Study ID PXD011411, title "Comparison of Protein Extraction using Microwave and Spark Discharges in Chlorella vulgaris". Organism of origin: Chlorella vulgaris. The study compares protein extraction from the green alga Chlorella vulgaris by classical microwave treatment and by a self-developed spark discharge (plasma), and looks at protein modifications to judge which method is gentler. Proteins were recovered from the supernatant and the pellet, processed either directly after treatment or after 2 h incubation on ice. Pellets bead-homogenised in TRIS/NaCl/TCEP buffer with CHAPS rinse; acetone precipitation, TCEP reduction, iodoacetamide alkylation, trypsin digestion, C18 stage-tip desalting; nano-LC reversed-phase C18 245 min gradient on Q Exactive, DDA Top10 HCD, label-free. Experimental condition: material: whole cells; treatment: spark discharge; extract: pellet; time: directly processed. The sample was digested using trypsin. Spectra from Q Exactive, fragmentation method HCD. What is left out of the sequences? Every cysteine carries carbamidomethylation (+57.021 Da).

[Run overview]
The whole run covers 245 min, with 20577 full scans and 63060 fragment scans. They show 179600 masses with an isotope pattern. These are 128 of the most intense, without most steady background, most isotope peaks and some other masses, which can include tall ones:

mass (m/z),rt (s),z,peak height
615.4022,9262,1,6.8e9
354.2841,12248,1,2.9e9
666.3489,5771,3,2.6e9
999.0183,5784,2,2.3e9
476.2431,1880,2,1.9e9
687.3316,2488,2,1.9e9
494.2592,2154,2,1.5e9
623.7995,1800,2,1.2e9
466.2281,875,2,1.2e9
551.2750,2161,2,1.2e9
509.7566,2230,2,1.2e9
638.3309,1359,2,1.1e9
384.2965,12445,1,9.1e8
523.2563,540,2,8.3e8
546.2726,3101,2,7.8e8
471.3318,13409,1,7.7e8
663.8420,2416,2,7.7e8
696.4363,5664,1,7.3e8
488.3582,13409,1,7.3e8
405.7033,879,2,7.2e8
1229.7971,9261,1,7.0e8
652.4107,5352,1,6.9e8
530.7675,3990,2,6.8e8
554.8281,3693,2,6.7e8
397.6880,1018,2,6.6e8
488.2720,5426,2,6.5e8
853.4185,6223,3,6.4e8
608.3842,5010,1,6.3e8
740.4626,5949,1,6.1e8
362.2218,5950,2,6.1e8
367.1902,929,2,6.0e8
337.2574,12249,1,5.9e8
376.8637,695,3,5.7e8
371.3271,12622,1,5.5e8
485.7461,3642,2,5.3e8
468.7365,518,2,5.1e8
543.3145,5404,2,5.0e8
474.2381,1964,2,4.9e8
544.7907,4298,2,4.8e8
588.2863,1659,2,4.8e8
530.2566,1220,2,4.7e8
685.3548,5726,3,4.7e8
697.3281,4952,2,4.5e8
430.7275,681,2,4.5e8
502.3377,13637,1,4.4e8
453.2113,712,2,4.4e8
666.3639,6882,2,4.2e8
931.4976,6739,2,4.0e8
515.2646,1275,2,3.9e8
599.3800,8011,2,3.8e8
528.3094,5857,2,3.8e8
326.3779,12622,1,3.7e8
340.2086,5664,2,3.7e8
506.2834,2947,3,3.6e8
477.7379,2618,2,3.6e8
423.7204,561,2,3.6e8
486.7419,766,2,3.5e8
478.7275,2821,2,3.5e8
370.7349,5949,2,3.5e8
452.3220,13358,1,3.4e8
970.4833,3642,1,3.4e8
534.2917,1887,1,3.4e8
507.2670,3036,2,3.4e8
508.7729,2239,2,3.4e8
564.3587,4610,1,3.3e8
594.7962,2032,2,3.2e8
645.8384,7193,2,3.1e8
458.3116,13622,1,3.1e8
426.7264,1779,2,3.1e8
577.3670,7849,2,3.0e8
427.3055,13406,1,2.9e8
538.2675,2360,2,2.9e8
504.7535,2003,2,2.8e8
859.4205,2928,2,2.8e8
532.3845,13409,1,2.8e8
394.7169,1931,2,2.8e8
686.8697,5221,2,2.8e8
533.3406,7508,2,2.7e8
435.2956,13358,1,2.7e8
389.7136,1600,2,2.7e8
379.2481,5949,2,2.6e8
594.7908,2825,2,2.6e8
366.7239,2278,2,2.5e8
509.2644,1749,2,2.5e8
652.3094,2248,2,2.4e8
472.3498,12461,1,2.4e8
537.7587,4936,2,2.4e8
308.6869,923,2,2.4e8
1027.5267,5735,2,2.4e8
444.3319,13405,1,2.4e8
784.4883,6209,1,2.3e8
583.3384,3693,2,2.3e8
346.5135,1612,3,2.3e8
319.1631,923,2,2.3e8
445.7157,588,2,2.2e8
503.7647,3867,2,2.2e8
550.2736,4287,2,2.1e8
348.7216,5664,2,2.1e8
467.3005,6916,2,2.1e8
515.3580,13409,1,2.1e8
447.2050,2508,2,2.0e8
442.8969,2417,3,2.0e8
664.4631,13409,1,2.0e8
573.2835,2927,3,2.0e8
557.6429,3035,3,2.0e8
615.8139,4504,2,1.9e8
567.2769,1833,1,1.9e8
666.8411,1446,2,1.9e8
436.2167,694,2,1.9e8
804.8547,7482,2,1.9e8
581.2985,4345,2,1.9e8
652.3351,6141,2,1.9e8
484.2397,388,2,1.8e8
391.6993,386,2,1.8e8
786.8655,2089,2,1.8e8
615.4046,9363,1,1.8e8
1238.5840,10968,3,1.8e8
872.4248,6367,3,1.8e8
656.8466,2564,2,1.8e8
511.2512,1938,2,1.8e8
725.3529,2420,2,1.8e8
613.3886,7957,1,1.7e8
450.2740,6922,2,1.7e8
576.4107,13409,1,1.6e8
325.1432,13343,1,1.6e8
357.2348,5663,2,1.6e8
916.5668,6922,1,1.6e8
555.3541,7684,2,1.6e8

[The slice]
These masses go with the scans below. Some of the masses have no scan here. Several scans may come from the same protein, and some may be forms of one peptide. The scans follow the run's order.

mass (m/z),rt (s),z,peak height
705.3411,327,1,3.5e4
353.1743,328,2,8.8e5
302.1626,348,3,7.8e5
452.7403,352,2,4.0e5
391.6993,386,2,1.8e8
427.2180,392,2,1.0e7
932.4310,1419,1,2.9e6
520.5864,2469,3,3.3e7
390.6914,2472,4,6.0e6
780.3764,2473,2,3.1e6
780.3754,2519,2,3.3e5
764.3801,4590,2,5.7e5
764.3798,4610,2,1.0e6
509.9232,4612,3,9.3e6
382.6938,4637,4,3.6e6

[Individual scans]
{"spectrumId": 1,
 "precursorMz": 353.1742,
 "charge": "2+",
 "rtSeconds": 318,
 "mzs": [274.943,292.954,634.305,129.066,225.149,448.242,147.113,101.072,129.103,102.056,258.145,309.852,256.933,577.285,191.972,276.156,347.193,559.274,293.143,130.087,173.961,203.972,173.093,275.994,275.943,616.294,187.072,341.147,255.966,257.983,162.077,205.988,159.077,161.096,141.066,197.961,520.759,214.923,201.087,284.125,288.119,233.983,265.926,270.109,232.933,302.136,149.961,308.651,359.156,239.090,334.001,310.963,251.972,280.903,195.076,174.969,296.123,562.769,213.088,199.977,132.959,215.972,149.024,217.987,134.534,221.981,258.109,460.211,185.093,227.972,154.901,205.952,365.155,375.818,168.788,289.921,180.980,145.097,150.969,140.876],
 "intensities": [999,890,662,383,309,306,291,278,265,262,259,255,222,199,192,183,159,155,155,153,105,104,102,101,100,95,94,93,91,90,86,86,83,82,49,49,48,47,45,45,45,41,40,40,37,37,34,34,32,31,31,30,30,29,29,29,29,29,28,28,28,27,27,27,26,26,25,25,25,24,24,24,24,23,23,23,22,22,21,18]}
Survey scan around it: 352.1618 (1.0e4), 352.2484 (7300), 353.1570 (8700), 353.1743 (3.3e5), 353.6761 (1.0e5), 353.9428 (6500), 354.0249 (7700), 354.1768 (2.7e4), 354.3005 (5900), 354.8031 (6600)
Best hit: AGETAEK (confidence 0.99)
Protein: Antifreeze protein (hiC12, Q9SLP7)
Peak assignments:
  147.113 y1
  276.156 y2
  347.193 y3
  448.242 y4
  577.285 y5
  634.305 y6
  129.066 b2
  258.109 b3
  359.156 b4
  129.103 y1-H2O
  130.087 y1-NH3
  258.145 y2-H2O
  559.274 y5-H2O
  616.294 y6-H2O
  308.651 y6-H2O²⁺
  341.147 b4-H2O
  101.072 a2
  270.109 internal-GET-H2O
  284.125 internal-ETA-H2O
  288.119 internal-GET
  302.136 internal-ETA
  102.056 immonium E

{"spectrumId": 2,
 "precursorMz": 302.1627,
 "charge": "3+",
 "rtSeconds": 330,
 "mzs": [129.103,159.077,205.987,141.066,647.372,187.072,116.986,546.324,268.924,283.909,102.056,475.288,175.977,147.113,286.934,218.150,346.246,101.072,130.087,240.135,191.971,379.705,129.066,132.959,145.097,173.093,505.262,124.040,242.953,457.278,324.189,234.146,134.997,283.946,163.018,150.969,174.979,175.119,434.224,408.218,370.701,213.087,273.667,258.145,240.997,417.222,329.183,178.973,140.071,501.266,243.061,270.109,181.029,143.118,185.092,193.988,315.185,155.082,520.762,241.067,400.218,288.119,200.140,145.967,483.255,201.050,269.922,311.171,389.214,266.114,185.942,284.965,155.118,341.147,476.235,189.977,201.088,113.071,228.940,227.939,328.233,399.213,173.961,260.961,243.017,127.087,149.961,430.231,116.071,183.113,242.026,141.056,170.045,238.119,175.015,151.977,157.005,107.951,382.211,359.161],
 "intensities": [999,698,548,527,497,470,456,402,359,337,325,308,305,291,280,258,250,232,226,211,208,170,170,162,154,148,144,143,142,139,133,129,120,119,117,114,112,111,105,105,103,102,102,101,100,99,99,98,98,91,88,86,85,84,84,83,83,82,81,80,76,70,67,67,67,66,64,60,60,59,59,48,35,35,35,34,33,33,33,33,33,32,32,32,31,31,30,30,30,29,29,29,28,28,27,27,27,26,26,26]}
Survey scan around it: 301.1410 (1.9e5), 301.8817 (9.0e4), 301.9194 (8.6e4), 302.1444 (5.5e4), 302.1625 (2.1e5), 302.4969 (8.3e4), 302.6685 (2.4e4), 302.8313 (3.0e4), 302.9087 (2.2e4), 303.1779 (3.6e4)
Against scan 1, this peptide measures about 199.13 Da heavier. Shared peaks include scan 1's b2 and y1. Shifted by that mass: scan 1's y2 to 475.288 (y4 here), y3 to 546.324 (y5 here), y4 to 647.372 (y6 here).
Best hit: AGETAEKAK (confidence 0.99)
Protein: Antifreeze protein (hiC12, Q9SLP7)
Peak assignments:
  147.113 y1
  218.150 y2
  346.246 y3
  475.288 y4
  546.324 y5
  273.667 y5²⁺
  647.372 y6
  324.189 y6²⁺
  417.222 y8²⁺
  129.066 b2
  129.103 y1-H2O
  130.087 y1-NH3
  200.140 y2-H2O
  328.233 y3-H2O
  457.278 y4-H2O
  315.185 y6-H2O²⁺
  379.705 y7-H2O²⁺
  408.218 y8-H2O²⁺
  341.147 b4-H2O
  101.072 a2
  270.109 internal-GET-H2O
  288.119 internal-GET
  311.171 internal-AEK-H2O
  329.183 internal-AEK
  400.218 internal-AEKA
  430.231 internal-TAEK
  102.056 immonium E

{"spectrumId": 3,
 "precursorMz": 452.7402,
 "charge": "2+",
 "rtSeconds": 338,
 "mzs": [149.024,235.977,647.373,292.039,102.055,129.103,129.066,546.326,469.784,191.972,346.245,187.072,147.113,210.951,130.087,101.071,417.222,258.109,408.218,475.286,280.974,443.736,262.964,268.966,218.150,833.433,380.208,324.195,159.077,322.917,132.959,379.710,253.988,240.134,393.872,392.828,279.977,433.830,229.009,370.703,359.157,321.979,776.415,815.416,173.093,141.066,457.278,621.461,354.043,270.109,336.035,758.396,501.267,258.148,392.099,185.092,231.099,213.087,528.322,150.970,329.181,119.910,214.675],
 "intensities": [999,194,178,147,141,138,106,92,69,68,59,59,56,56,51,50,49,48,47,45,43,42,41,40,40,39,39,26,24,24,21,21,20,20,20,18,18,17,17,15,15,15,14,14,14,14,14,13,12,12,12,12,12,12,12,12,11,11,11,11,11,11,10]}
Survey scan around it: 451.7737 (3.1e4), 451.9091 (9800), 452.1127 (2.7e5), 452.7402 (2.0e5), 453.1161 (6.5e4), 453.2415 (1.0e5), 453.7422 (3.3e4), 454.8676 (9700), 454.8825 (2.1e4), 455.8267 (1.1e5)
Same neutral mass as scan 2, at another charge and at about the same time. Recurring here: that scan's b2, y1, y2, y3, y4, y5, y6 and y8²⁺.
Best hit: AGETAEKAK (confidence 0.99)
Protein: Antifreeze protein (hiC12, Q9SLP7)
Peak assignments:
  147.113 y1
  218.150 y2
  346.245 y3
  475.286 y4
  546.326 y5
  647.373 y6
  776.415 y7
  833.433 y8
  417.222 y8²⁺
  129.066 b2
  258.109 b3
  359.157 b4
  129.103 y1-H2O
  130.087 y1-NH3
  457.278 y4-H2O
  379.710 y7-H2O²⁺
  408.218 y8-H2O²⁺
  101.071 a2
  443.736 precursor-H2O²⁺
  329.181 internal-AEK
  102.055 immonium E

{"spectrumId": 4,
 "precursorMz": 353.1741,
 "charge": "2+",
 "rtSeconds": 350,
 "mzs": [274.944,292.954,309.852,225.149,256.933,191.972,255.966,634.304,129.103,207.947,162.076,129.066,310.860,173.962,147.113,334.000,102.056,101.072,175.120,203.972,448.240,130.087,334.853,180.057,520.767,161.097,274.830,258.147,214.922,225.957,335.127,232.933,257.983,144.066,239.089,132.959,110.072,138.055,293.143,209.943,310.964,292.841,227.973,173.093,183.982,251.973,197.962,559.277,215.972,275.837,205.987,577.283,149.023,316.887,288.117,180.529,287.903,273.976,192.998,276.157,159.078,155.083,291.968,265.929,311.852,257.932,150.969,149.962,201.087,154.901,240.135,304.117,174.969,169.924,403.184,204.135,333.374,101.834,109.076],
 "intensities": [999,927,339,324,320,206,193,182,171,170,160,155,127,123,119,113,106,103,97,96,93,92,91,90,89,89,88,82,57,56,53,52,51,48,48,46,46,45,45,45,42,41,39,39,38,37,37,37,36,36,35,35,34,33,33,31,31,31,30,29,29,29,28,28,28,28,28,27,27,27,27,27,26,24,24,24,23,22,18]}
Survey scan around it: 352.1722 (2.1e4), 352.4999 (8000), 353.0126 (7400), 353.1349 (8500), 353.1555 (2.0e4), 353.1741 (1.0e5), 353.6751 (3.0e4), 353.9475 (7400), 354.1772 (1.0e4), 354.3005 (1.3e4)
The same precursor as scan 1. The peaks in common include scan 1's b2, y1, y2, y4, y5 and y6.
Best hit: AGETAEK (confidence 0.90)
Protein: Antifreeze protein (hiC12, Q9SLP7)
Peak assignments:
  147.113 y1
  276.157 y2
  448.240 y4
  577.283 y5
  634.304 y6
  129.066 b2
  129.103 y1-H2O
  130.087 y1-NH3
  258.147 y2-H2O
  559.277 y5-H2O
  101.072 a2
  102.056 immonium E

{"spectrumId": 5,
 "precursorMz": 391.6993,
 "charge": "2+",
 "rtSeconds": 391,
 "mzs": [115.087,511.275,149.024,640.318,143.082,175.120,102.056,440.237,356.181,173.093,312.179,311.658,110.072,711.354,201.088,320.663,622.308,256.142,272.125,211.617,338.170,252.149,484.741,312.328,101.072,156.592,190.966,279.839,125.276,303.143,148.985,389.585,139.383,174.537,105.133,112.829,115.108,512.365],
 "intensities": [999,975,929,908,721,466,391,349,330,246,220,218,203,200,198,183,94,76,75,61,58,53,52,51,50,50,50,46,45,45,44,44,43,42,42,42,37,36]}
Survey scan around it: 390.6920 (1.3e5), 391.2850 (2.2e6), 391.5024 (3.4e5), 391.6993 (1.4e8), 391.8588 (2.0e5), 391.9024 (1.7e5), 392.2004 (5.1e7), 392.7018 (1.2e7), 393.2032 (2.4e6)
Best hit: AAEAQHR (confidence 0.99)
Protein: Antifreeze protein (hiC12, Q9SLP7)
Peak assignments:
  175.120 y1
  312.179 y2
  440.237 y3
  511.275 y4
  256.142 y4²⁺
  640.318 y5
  320.663 y5²⁺
  711.354 y6
  356.181 y6²⁺
  143.082 b2
  272.125 b3
  622.308 y5-H2O
  311.658 y5-H2O²⁺
  115.087 a2
  173.093 internal-AE-CO
  201.088 internal-AE
  101.072 immonium Q
  102.056 immonium E
  110.072 immonium H

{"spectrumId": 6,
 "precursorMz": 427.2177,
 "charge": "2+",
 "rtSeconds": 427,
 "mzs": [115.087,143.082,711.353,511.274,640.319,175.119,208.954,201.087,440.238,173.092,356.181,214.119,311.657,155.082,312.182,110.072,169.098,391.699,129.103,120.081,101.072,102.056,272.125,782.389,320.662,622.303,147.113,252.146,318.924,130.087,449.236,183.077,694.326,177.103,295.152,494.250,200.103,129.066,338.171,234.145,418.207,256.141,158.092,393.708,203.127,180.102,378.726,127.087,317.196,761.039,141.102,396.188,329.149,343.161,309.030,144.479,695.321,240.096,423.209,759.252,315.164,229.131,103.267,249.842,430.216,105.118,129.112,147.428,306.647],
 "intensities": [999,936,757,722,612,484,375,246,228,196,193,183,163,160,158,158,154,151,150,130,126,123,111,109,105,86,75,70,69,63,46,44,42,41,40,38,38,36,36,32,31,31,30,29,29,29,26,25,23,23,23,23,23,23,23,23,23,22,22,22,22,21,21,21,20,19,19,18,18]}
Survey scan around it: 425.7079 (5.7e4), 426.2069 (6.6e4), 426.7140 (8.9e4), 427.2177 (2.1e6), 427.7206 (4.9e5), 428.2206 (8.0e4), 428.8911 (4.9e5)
Against scan 5, this peptide measures about 71.04 Da heavier. Recurring here: that scan's y2, y3, y4, y4²⁺, y5, y5²⁺, y6 and y6²⁺. Moved by the same mass: that scan's b3 to 343.161 (b4 here).
Best hit: AAAEAQHR (confidence 0.99)
Protein: Antifreeze protein (hiC12, Q9SLP7)
Peak assignments:
  175.119 y1
  312.182 y2
  440.238 y3
  511.274 y4
  256.141 y4²⁺
  640.319 y5
  320.662 y5²⁺
  711.353 y6
  356.181 y6²⁺
  782.389 y7
  391.699 y7²⁺
  143.082 b2
  214.119 b3
  343.161 b4
  158.092 y1-NH3
  295.152 y2-NH3
  423.209 y3-NH3
  494.250 y4-NH3
  622.303 y5-H2O
  311.657 y5-H2O²⁺
  694.326 y6-NH3
  396.188 b5-H2O
  115.087 a2
  315.164 a4
  173.092 internal-AE-CO
  183.077 internal-AE-H2O
  200.103 internal-AQ
  201.087 internal-AE
  272.125 internal-AAE
  101.072 immonium Q
  102.056 immonium E
  110.072 immonium H

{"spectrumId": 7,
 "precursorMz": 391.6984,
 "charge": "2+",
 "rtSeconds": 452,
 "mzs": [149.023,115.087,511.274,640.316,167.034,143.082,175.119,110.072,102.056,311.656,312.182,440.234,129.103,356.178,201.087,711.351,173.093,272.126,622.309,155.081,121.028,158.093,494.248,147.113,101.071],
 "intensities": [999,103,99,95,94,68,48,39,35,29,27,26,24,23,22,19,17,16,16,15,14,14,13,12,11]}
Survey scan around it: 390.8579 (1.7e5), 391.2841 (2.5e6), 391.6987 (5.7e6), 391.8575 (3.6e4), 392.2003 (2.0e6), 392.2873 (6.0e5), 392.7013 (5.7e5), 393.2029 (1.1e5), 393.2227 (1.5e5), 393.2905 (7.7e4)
The same precursor as scan 5. The peaks in common include that scan's b3, y1, y2, y3, y4, y5, y6 and y6²⁺.
Best hit: AAEAQHR (confidence 0.99)
Protein: Antifreeze protein (hiC12, Q9SLP7)
Peak assignments:
  175.119 y1
  312.182 y2
  440.234 y3
  511.274 y4
  640.316 y5
  711.351 y6
  356.178 y6²⁺
  143.082 b2
  272.126 b3
  158.093 y1-NH3
  494.248 y4-NH3
  622.309 y5-H2O
  311.656 y5-H2O²⁺
  115.087 a2
  101.071 immonium Q
  102.056 immonium E
  110.072 immonium H

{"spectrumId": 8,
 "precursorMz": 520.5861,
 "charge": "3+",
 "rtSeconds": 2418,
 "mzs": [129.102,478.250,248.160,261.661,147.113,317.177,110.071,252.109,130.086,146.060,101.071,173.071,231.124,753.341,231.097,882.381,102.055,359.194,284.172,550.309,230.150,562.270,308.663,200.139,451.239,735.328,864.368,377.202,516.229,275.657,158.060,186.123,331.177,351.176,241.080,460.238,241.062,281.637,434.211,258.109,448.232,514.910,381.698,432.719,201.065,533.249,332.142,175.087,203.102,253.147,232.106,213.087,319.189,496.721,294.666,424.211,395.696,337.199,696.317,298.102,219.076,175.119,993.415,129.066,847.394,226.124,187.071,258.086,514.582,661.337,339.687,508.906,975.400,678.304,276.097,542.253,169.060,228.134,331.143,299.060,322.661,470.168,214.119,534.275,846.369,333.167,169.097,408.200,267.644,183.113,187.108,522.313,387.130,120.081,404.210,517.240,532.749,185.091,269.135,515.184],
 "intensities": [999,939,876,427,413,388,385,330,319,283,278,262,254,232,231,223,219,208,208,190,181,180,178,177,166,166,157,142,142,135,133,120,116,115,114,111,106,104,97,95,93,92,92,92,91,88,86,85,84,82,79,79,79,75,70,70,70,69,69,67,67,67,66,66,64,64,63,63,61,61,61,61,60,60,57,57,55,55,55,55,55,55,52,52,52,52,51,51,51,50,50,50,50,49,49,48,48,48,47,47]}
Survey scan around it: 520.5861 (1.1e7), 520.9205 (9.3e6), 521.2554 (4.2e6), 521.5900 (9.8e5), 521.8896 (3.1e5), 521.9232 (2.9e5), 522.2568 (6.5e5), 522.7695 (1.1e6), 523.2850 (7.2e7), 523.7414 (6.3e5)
Best hit: AKHNVQEGW(diox)TETK (confidence 0.90)
Protein: Antifreeze protein (hiC12, Q9SLP7)
Peak assignments:
  147.113 y1
  248.160 y2
  377.202 y3
  478.250 y4
  696.317 y5
  753.341 y6
  882.381 y7
  200.139 b2
  337.199 b3
  451.239 b4
  226.124 b4²⁺
  550.309 b5
  275.657 b5²⁺
  339.687 b6²⁺
  404.210 b7²⁺
  432.719 b8²⁺
  129.102 y1-H2O
  130.086 y1-NH3
  230.150 y2-H2O
  359.194 y3-H2O
  460.238 y4-H2O
  678.304 y5-H2O
  735.328 y6-H2O
  864.368 y7-H2O
  993.415 y8-NH3
  496.721 y8-H2O²⁺
  183.113 b2-NH3
  319.189 b3-H2O
  434.211 b4-NH3
  661.337 b6-NH3
  331.177 b6-NH3²⁺
  395.696 b7-NH3²⁺
  532.749 b9-H2O²⁺
  522.313 a5
  514.582 precursor-H2O³⁺
  514.910 precursor-NH3³⁺
  169.060 internal-EG-H2O
  186.123 internal-NV-CO
  187.071 internal-EG
  203.102 internal-TE-CO
  213.087 internal-TE-H2O
  214.119 internal-NV
  228.134 internal-VQ
  231.097 internal-TE
  252.109 internal-HN
  258.109 internal-QE
  276.097 internal-GW(diox)
  332.142 internal-TET
  351.176 internal-HNV
  101.071 immonium Q
  102.055 immonium E
  110.071 immonium H

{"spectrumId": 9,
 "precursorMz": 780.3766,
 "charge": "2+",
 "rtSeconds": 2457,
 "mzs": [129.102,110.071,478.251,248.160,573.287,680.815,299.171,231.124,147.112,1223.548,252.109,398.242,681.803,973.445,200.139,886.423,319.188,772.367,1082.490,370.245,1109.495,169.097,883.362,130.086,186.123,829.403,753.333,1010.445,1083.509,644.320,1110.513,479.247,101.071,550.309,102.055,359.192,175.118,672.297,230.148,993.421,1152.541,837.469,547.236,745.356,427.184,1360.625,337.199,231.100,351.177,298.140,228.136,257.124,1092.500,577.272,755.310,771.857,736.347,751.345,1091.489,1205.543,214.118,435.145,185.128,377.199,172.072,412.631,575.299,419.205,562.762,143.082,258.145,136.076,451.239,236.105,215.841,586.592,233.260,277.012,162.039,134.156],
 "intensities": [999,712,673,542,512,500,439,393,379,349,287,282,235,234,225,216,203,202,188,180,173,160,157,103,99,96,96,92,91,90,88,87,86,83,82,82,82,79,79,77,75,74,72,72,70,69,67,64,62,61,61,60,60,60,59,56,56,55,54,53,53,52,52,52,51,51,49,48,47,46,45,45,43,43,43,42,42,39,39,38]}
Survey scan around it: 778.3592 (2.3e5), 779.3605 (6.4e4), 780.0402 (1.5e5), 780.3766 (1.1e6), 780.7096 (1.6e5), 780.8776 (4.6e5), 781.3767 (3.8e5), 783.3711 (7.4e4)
The same neutral mass as scan 8, at another charge. Shared peaks include that scan's b3, b4, b5, y1, y2, y3, y4 and y6.
Best hit: AKHNVQEGW(diox)TETK (confidence 0.85)
Protein: Antifreeze protein (hiC12, Q9SLP7)
Peak assignments:
  147.112 y1
  248.160 y2
  377.199 y3
  478.251 y4
  753.333 y6
  1010.445 y8
  1109.495 y9
  1223.548 y10
  1360.625 y11
  680.815 y11²⁺
  200.139 b2
  337.199 b3
  451.239 b4
  550.309 b5
  1082.490 b9
  129.102 y1-H2O
  130.086 y1-NH3
  230.148 y2-H2O
  359.192 y3-H2O
  993.421 y8-NH3
  1091.489 y9-H2O
  1092.500 y9-NH3
  1205.543 y10-H2O
  672.297 y11-NH3²⁺
  736.347 y12-NH3²⁺
  319.188 b3-H2O
  771.857 precursor-NH3²⁺
  186.123 internal-NV-CO
  214.118 internal-NV
  228.136 internal-VQ
  252.109 internal-HN
  351.177 internal-HNV
  101.071 immonium Q
  102.055 immonium E
  110.071 immonium H

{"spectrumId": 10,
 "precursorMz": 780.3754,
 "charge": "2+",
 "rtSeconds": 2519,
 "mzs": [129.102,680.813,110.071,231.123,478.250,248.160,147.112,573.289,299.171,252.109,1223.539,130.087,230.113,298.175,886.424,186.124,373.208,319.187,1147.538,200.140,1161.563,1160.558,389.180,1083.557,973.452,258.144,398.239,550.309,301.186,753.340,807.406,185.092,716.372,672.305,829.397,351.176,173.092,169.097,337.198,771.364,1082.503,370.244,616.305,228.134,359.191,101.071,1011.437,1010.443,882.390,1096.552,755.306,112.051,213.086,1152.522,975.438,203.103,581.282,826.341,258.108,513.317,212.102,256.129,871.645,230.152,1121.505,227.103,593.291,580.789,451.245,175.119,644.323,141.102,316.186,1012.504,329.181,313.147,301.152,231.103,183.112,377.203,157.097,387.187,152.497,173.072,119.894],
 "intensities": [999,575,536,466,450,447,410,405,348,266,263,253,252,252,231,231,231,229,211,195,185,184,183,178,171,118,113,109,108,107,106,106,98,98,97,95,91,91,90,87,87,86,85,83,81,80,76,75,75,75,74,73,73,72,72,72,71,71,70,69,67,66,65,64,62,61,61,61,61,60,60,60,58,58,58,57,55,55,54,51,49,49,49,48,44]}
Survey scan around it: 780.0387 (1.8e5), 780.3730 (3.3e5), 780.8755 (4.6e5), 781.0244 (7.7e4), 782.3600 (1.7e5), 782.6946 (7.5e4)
The same neutral mass as scan 8, at another charge, but 2 min later. The peaks in common include that scan's b4, b5, y1, y2, y3, y4, y6 and y7.
Best hit: AKHNVQEGW(diox)TETK (confidence 0.90)
Protein: Antifreeze protein (hiC12, Q9SLP7)
Peak assignments:
  147.112 y1
  248.160 y2
  377.203 y3
  478.250 y4
  753.340 y6
  882.390 y7
  1010.443 y8
  680.813 y11²⁺
  200.140 b2
  337.198 b3
  451.245 b4
  550.309 b5
  807.406 b7
  1082.503 b9
  129.102 y1-H2O
  130.087 y1-NH3
  230.152 y2-H2O
  359.191 y3-H2O
  183.112 b2-NH3
  319.187 b3-H2O
  771.364 precursor-H2O²⁺
  351.176 internal-HNV
  101.071 immonium Q
  110.071 immonium H
  1011.437 y8+i

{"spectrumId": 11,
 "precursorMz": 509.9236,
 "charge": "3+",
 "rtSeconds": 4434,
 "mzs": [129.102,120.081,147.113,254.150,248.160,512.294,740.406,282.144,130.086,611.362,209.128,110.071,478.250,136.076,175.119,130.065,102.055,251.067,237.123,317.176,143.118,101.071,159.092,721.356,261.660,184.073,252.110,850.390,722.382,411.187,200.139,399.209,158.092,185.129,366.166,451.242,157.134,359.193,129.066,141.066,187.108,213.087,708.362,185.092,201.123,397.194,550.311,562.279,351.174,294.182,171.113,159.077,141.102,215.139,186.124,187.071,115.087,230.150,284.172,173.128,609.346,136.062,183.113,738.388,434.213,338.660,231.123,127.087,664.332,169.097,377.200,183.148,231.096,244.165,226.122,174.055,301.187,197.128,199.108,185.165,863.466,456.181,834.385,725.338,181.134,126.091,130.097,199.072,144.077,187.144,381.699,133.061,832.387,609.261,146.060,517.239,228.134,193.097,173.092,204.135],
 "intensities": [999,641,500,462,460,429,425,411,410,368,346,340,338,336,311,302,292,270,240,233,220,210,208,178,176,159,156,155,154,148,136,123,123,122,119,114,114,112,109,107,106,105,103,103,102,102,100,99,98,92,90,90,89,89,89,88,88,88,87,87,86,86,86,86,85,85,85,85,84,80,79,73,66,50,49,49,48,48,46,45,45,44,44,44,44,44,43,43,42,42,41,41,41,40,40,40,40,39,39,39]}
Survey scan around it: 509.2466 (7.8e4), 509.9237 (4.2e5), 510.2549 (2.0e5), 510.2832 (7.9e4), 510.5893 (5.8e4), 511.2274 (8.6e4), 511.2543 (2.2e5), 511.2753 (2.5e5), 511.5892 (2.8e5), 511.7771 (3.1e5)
Against scan 10, this peptide measures about 31.99 Da lighter. Recurring here: scan 10's b2, b4, b5, y1, y2, y3 and y4. Shifted by that mass: that scan's y6 to 721.356, y7 to 850.390.
Best hit: AKHNVQEGWTETK (confidence 0.99)
Protein: Antifreeze protein (hiC12, Q9SLP7)
Peak assignments:
  147.113 y1
  248.160 y2
  377.200 y3
  478.250 y4
  664.332 y5
  721.356 y6
  850.390 y7
  200.139 b2
  451.242 b4
  226.122 b4²⁺
  550.311 b5
  129.102 y1-H2O
  130.086 y1-NH3
  230.150 y2-H2O
  359.193 y3-H2O
  832.387 y7-H2O
  183.113 b2-NH3
  434.213 b4-NH3
  517.239 b9-NH3²⁺
  351.174 internal-HNV
  101.071 immonium Q
  102.055 immonium E
  110.071 immonium H
  159.092 immonium W

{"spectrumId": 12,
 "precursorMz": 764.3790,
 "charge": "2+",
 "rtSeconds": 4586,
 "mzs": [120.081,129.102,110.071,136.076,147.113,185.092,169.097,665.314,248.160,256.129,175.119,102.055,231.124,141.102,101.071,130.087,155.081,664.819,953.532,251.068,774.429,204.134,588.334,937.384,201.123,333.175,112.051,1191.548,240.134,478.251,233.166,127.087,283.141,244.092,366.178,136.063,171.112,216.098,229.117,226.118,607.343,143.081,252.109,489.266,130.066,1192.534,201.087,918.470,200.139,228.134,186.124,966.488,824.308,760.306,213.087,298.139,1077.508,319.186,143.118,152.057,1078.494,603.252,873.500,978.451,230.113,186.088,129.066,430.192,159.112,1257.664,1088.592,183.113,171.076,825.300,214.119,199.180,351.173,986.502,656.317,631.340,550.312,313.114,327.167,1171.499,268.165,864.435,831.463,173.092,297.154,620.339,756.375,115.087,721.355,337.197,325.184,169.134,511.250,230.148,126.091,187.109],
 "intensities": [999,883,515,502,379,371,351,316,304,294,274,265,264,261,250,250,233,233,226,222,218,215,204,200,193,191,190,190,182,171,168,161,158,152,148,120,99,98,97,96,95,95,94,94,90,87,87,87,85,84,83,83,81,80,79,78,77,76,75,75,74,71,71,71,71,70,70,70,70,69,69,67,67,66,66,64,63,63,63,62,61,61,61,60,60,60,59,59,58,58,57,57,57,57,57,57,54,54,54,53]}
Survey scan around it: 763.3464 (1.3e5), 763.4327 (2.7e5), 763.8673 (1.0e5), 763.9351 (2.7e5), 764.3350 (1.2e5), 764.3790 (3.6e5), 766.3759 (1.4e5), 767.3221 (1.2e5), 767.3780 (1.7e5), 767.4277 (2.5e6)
Same neutral mass as scan 11, in a different charge state, but 3 min later. Recurring here: that scan's b2, b5, y1, y2, y4 and y6.
Best hit: AKHNVQEGWTETK (confidence 0.99)
Protein: Antifreeze protein (hiC12, Q9SLP7)
Peak assignments:
  147.113 y1
  248.160 y2
  478.251 y4
  721.355 y6
  978.451 y8
  1077.508 y9
  1191.548 y10
  664.819 y11²⁺
  200.139 b2
  337.197 b3
  550.312 b5
  864.435 b8
  129.102 y1-H2O
  130.087 y1-NH3
  230.148 y2-H2O
  183.113 b2-NH3
  319.186 b3-H2O
  101.071 immonium Q
  102.055 immonium E
  110.071 immonium H

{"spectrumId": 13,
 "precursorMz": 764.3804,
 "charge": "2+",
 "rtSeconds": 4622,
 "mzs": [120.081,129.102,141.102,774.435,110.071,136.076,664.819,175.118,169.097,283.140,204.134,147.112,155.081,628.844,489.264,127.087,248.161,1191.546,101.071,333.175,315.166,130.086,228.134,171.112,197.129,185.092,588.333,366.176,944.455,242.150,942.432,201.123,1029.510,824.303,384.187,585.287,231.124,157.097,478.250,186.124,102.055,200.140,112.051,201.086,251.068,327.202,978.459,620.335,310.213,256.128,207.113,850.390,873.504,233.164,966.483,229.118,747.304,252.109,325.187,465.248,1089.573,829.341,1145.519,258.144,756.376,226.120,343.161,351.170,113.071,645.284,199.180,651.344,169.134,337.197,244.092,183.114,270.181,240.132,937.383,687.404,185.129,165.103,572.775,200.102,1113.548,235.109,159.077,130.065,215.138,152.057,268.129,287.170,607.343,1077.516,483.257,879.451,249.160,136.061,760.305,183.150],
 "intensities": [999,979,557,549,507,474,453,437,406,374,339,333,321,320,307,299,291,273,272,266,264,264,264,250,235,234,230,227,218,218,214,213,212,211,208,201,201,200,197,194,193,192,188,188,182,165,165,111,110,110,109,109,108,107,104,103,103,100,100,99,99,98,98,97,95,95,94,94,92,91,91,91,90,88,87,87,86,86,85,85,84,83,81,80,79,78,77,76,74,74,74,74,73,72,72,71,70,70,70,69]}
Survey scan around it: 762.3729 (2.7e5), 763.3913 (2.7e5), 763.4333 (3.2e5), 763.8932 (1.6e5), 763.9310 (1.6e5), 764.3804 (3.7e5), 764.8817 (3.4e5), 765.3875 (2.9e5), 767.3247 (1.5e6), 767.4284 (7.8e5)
Same neutral mass as scan 11, at another charge, but 3 min later. Recurring here: scan 11's b2, y1, y2, y4 and y7.
Best hit: AKHNVQEGWTETK (confidence 0.99)
Protein: Antifreeze protein (hiC12, Q9SLP7)
Peak assignments:
  147.112 y1
  248.161 y2
  478.250 y4
  850.390 y7
  978.459 y8
  1077.516 y9
  1191.546 y10
  664.819 y11²⁺
  200.140 b2
  337.197 b3
  129.102 y1-H2O
  130.086 y1-NH3
  183.114 b2-NH3
  101.071 immonium Q
  102.055 immonium E
  110.071 immonium H

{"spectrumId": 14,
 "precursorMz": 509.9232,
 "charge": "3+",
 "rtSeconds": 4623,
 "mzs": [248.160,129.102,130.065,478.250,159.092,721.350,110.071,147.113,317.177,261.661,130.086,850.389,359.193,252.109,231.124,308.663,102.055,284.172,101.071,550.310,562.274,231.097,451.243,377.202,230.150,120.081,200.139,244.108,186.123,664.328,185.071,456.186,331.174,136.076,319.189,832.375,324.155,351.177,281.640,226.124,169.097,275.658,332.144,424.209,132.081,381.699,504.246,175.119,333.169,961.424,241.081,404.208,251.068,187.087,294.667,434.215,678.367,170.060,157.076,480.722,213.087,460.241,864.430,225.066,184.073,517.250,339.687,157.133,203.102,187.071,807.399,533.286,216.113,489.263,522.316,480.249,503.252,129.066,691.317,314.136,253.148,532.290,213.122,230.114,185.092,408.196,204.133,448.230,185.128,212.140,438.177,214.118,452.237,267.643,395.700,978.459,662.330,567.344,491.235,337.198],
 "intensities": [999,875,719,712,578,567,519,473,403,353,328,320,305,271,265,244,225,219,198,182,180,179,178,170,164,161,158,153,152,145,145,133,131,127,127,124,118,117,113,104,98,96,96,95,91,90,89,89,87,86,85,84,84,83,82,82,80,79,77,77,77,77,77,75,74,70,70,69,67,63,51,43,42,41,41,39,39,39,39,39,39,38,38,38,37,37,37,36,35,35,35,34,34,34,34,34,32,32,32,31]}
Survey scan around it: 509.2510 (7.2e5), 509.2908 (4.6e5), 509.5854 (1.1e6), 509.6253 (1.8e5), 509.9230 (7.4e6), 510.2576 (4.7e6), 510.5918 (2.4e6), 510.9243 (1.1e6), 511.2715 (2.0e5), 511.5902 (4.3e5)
The same precursor as scan 11, but 3 min later. The peaks in common include scan 11's b5, y1, y2, y3, y4, y5, y6 and y7.
Best hit: AKHNVQEGWTETK (confidence 0.99)
Protein: Antifreeze protein (hiC12, Q9SLP7)
Peak assignments:
  147.113 y1
  248.160 y2
  377.202 y3
  478.250 y4
  664.328 y5
  721.350 y6
  850.389 y7
  978.459 y8
  200.139 b2
  337.198 b3
  451.243 b4
  226.124 b4²⁺
  550.310 b5
  275.658 b5²⁺
  678.367 b6
  339.687 b6²⁺
  404.208 b7²⁺
  864.430 b8
  129.102 y1-H2O
  130.086 y1-NH3
  230.150 y2-H2O
  359.193 y3-H2O
  460.241 y4-H2O
  324.155 y5-NH3²⁺
  832.375 y7-H2O
  961.424 y8-NH3
  480.722 y8-H2O²⁺
  319.189 b3-H2O
  434.215 b4-NH3
  533.286 b5-NH3
  331.174 b6-NH3²⁺
  424.209 b8-NH3²⁺
  517.250 b9-NH3²⁺
  522.316 a5
  504.246 precursor-NH3³⁺
  186.123 internal-NV-CO
  187.071 internal-EG
  203.102 internal-TE-CO
  213.087 internal-TE-H2O
  214.118 internal-NV
  216.113 internal-GW-CO
  231.097 internal-TE
  244.108 internal-GW
  252.109 internal-HN
  314.136 internal-TET-H2O
  332.144 internal-TET
  351.177 internal-HNV
  101.071 immonium Q
  102.055 immonium E
  110.071 immonium H
  159.092 immonium W

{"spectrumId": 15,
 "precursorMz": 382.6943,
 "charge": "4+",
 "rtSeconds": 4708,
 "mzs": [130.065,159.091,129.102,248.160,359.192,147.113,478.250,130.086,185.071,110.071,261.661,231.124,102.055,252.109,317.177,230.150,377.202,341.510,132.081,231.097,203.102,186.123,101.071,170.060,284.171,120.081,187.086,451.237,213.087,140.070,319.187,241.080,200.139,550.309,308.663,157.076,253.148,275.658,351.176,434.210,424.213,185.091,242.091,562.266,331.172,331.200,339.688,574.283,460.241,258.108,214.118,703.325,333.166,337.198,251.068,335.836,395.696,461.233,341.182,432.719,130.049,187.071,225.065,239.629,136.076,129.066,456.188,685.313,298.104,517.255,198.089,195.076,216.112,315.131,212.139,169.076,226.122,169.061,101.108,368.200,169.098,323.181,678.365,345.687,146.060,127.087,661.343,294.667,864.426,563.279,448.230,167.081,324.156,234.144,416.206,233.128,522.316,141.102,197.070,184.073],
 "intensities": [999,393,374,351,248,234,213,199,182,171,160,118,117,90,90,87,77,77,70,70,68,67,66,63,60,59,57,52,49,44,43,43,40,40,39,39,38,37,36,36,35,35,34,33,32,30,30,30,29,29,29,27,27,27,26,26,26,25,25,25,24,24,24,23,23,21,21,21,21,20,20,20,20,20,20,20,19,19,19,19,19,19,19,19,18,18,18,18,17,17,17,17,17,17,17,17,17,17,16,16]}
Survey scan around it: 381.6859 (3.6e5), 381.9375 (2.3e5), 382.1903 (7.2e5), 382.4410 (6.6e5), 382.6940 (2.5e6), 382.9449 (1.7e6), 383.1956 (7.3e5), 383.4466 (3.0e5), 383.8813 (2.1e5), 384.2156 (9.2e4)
Same neutral mass as scan 14, in a different charge state. Shared peaks include scan 14's b5²⁺, b6, b6²⁺, b8, y1, y2, y3 and y4.
Best hit: AKHNVQEGWTETK (confidence 0.99)
Protein: Antifreeze protein (hiC12, Q9SLP7)
Peak assignments:
  147.113 y1
  248.160 y2
  377.202 y3
  478.250 y4
  239.629 y4²⁺
  200.139 b2
  337.198 b3
  451.237 b4
  226.122 b4²⁺
  550.309 b5
  275.658 b5²⁺
  678.365 b6
  339.688 b6²⁺
  864.426 b8
  432.719 b8²⁺
  129.102 y1-H2O
  130.086 y1-NH3
  230.150 y2-H2O
  359.192 y3-H2O
  460.241 y4-H2O
  324.156 y5-NH3²⁺
  319.187 b3-H2O
  434.210 b4-NH3
  661.343 b6-NH3
  331.172 b6-NH3²⁺
  395.696 b7-NH3²⁺
  522.316 a5
  315.131 internal-QEG
  351.176 internal-HNV
  101.071 immonium Q
  101.108 immonium K
  102.055 immonium E
  110.071 immonium H
  159.091 immonium W

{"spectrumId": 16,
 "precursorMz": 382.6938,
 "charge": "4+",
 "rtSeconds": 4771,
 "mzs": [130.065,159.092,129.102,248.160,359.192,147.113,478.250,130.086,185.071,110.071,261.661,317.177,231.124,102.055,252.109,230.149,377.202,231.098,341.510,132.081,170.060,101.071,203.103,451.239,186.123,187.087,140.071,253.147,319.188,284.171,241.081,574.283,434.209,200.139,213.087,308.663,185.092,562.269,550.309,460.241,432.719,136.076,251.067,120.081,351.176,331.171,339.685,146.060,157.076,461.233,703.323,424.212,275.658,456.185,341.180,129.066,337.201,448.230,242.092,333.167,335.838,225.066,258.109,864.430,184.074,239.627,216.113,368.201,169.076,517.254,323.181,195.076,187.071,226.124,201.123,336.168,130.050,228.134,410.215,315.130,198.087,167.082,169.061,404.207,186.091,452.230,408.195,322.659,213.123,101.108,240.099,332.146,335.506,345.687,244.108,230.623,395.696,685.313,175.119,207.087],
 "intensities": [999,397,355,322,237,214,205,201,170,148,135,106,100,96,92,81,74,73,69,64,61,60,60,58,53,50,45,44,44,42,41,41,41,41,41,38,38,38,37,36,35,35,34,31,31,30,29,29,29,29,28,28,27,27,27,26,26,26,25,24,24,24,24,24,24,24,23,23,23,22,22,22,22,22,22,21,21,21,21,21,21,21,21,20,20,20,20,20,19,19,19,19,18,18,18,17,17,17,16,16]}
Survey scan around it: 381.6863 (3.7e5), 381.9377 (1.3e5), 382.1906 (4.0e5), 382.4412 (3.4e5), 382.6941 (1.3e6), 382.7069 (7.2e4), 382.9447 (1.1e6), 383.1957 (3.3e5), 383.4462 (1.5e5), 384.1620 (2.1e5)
Same neutral mass as scan 13, at another charge, but 2 min later. Recurring here: that scan's b2, b3, y1, y2 and y4.
Best hit: AKHNVQEGWTETK (confidence 0.99)
Protein: Antifreeze protein (hiC12, Q9SLP7)
Peak assignments:
  147.113 y1
  248.160 y2
  377.202 y3
  478.250 y4
  239.627 y4²⁺
  200.139 b2
  337.201 b3
  451.239 b4
  226.124 b4²⁺
  550.309 b5
  275.658 b5²⁺
  339.685 b6²⁺
  404.207 b7²⁺
  864.430 b8
  432.719 b8²⁺
  129.102 y1-H2O
  130.086 y1-NH3
  230.149 y2-H2O
  359.192 y3-H2O
  460.241 y4-H2O
  230.623 y4-H2O²⁺
  319.188 b3-H2O
  434.209 b4-NH3
  331.171 b6-NH3²⁺
  395.696 b7-NH3²⁺
  315.130 internal-QEG
  332.146 internal-TET
  351.176 internal-HNV
  101.071 immonium Q
  101.108 immonium K
  102.055 immonium E
  110.071 immonium H
  159.092 immonium W

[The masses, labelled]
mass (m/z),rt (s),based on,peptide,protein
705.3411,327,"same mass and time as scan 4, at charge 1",AGETAEK,hiC12
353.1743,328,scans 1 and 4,AGETAEK,hiC12
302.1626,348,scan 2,AGETAEKAK,hiC12
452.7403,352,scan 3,AGETAEKAK,hiC12
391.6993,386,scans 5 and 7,AAEAQHR,hiC12
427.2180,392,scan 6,AAAEAQHR,hiC12
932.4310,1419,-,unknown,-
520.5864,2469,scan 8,AKHNVQEGW(diox)TETK,hiC12
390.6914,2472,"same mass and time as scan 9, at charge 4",AKHNVQEGW(diox)TETK,hiC12
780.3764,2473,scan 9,AKHNVQEGW(diox)TETK,hiC12
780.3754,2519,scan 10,AKHNVQEGW(diox)TETK,hiC12
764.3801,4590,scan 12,AKHNVQEGWTETK,hiC12
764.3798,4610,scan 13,AKHNVQEGWTETK,hiC12
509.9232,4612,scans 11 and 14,AKHNVQEGWTETK,hiC12
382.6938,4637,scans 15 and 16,AKHNVQEGWTETK,hiC12

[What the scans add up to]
- Scans 1, 2, 3, 4, 5, 6, 7, 8, 9, 10, 11, 12, 13, 14, 15 and 16: 5 peptides of Antifreeze protein (hiC12, Q9SLP7). These scans cover residues 65-92 of its 104 residues.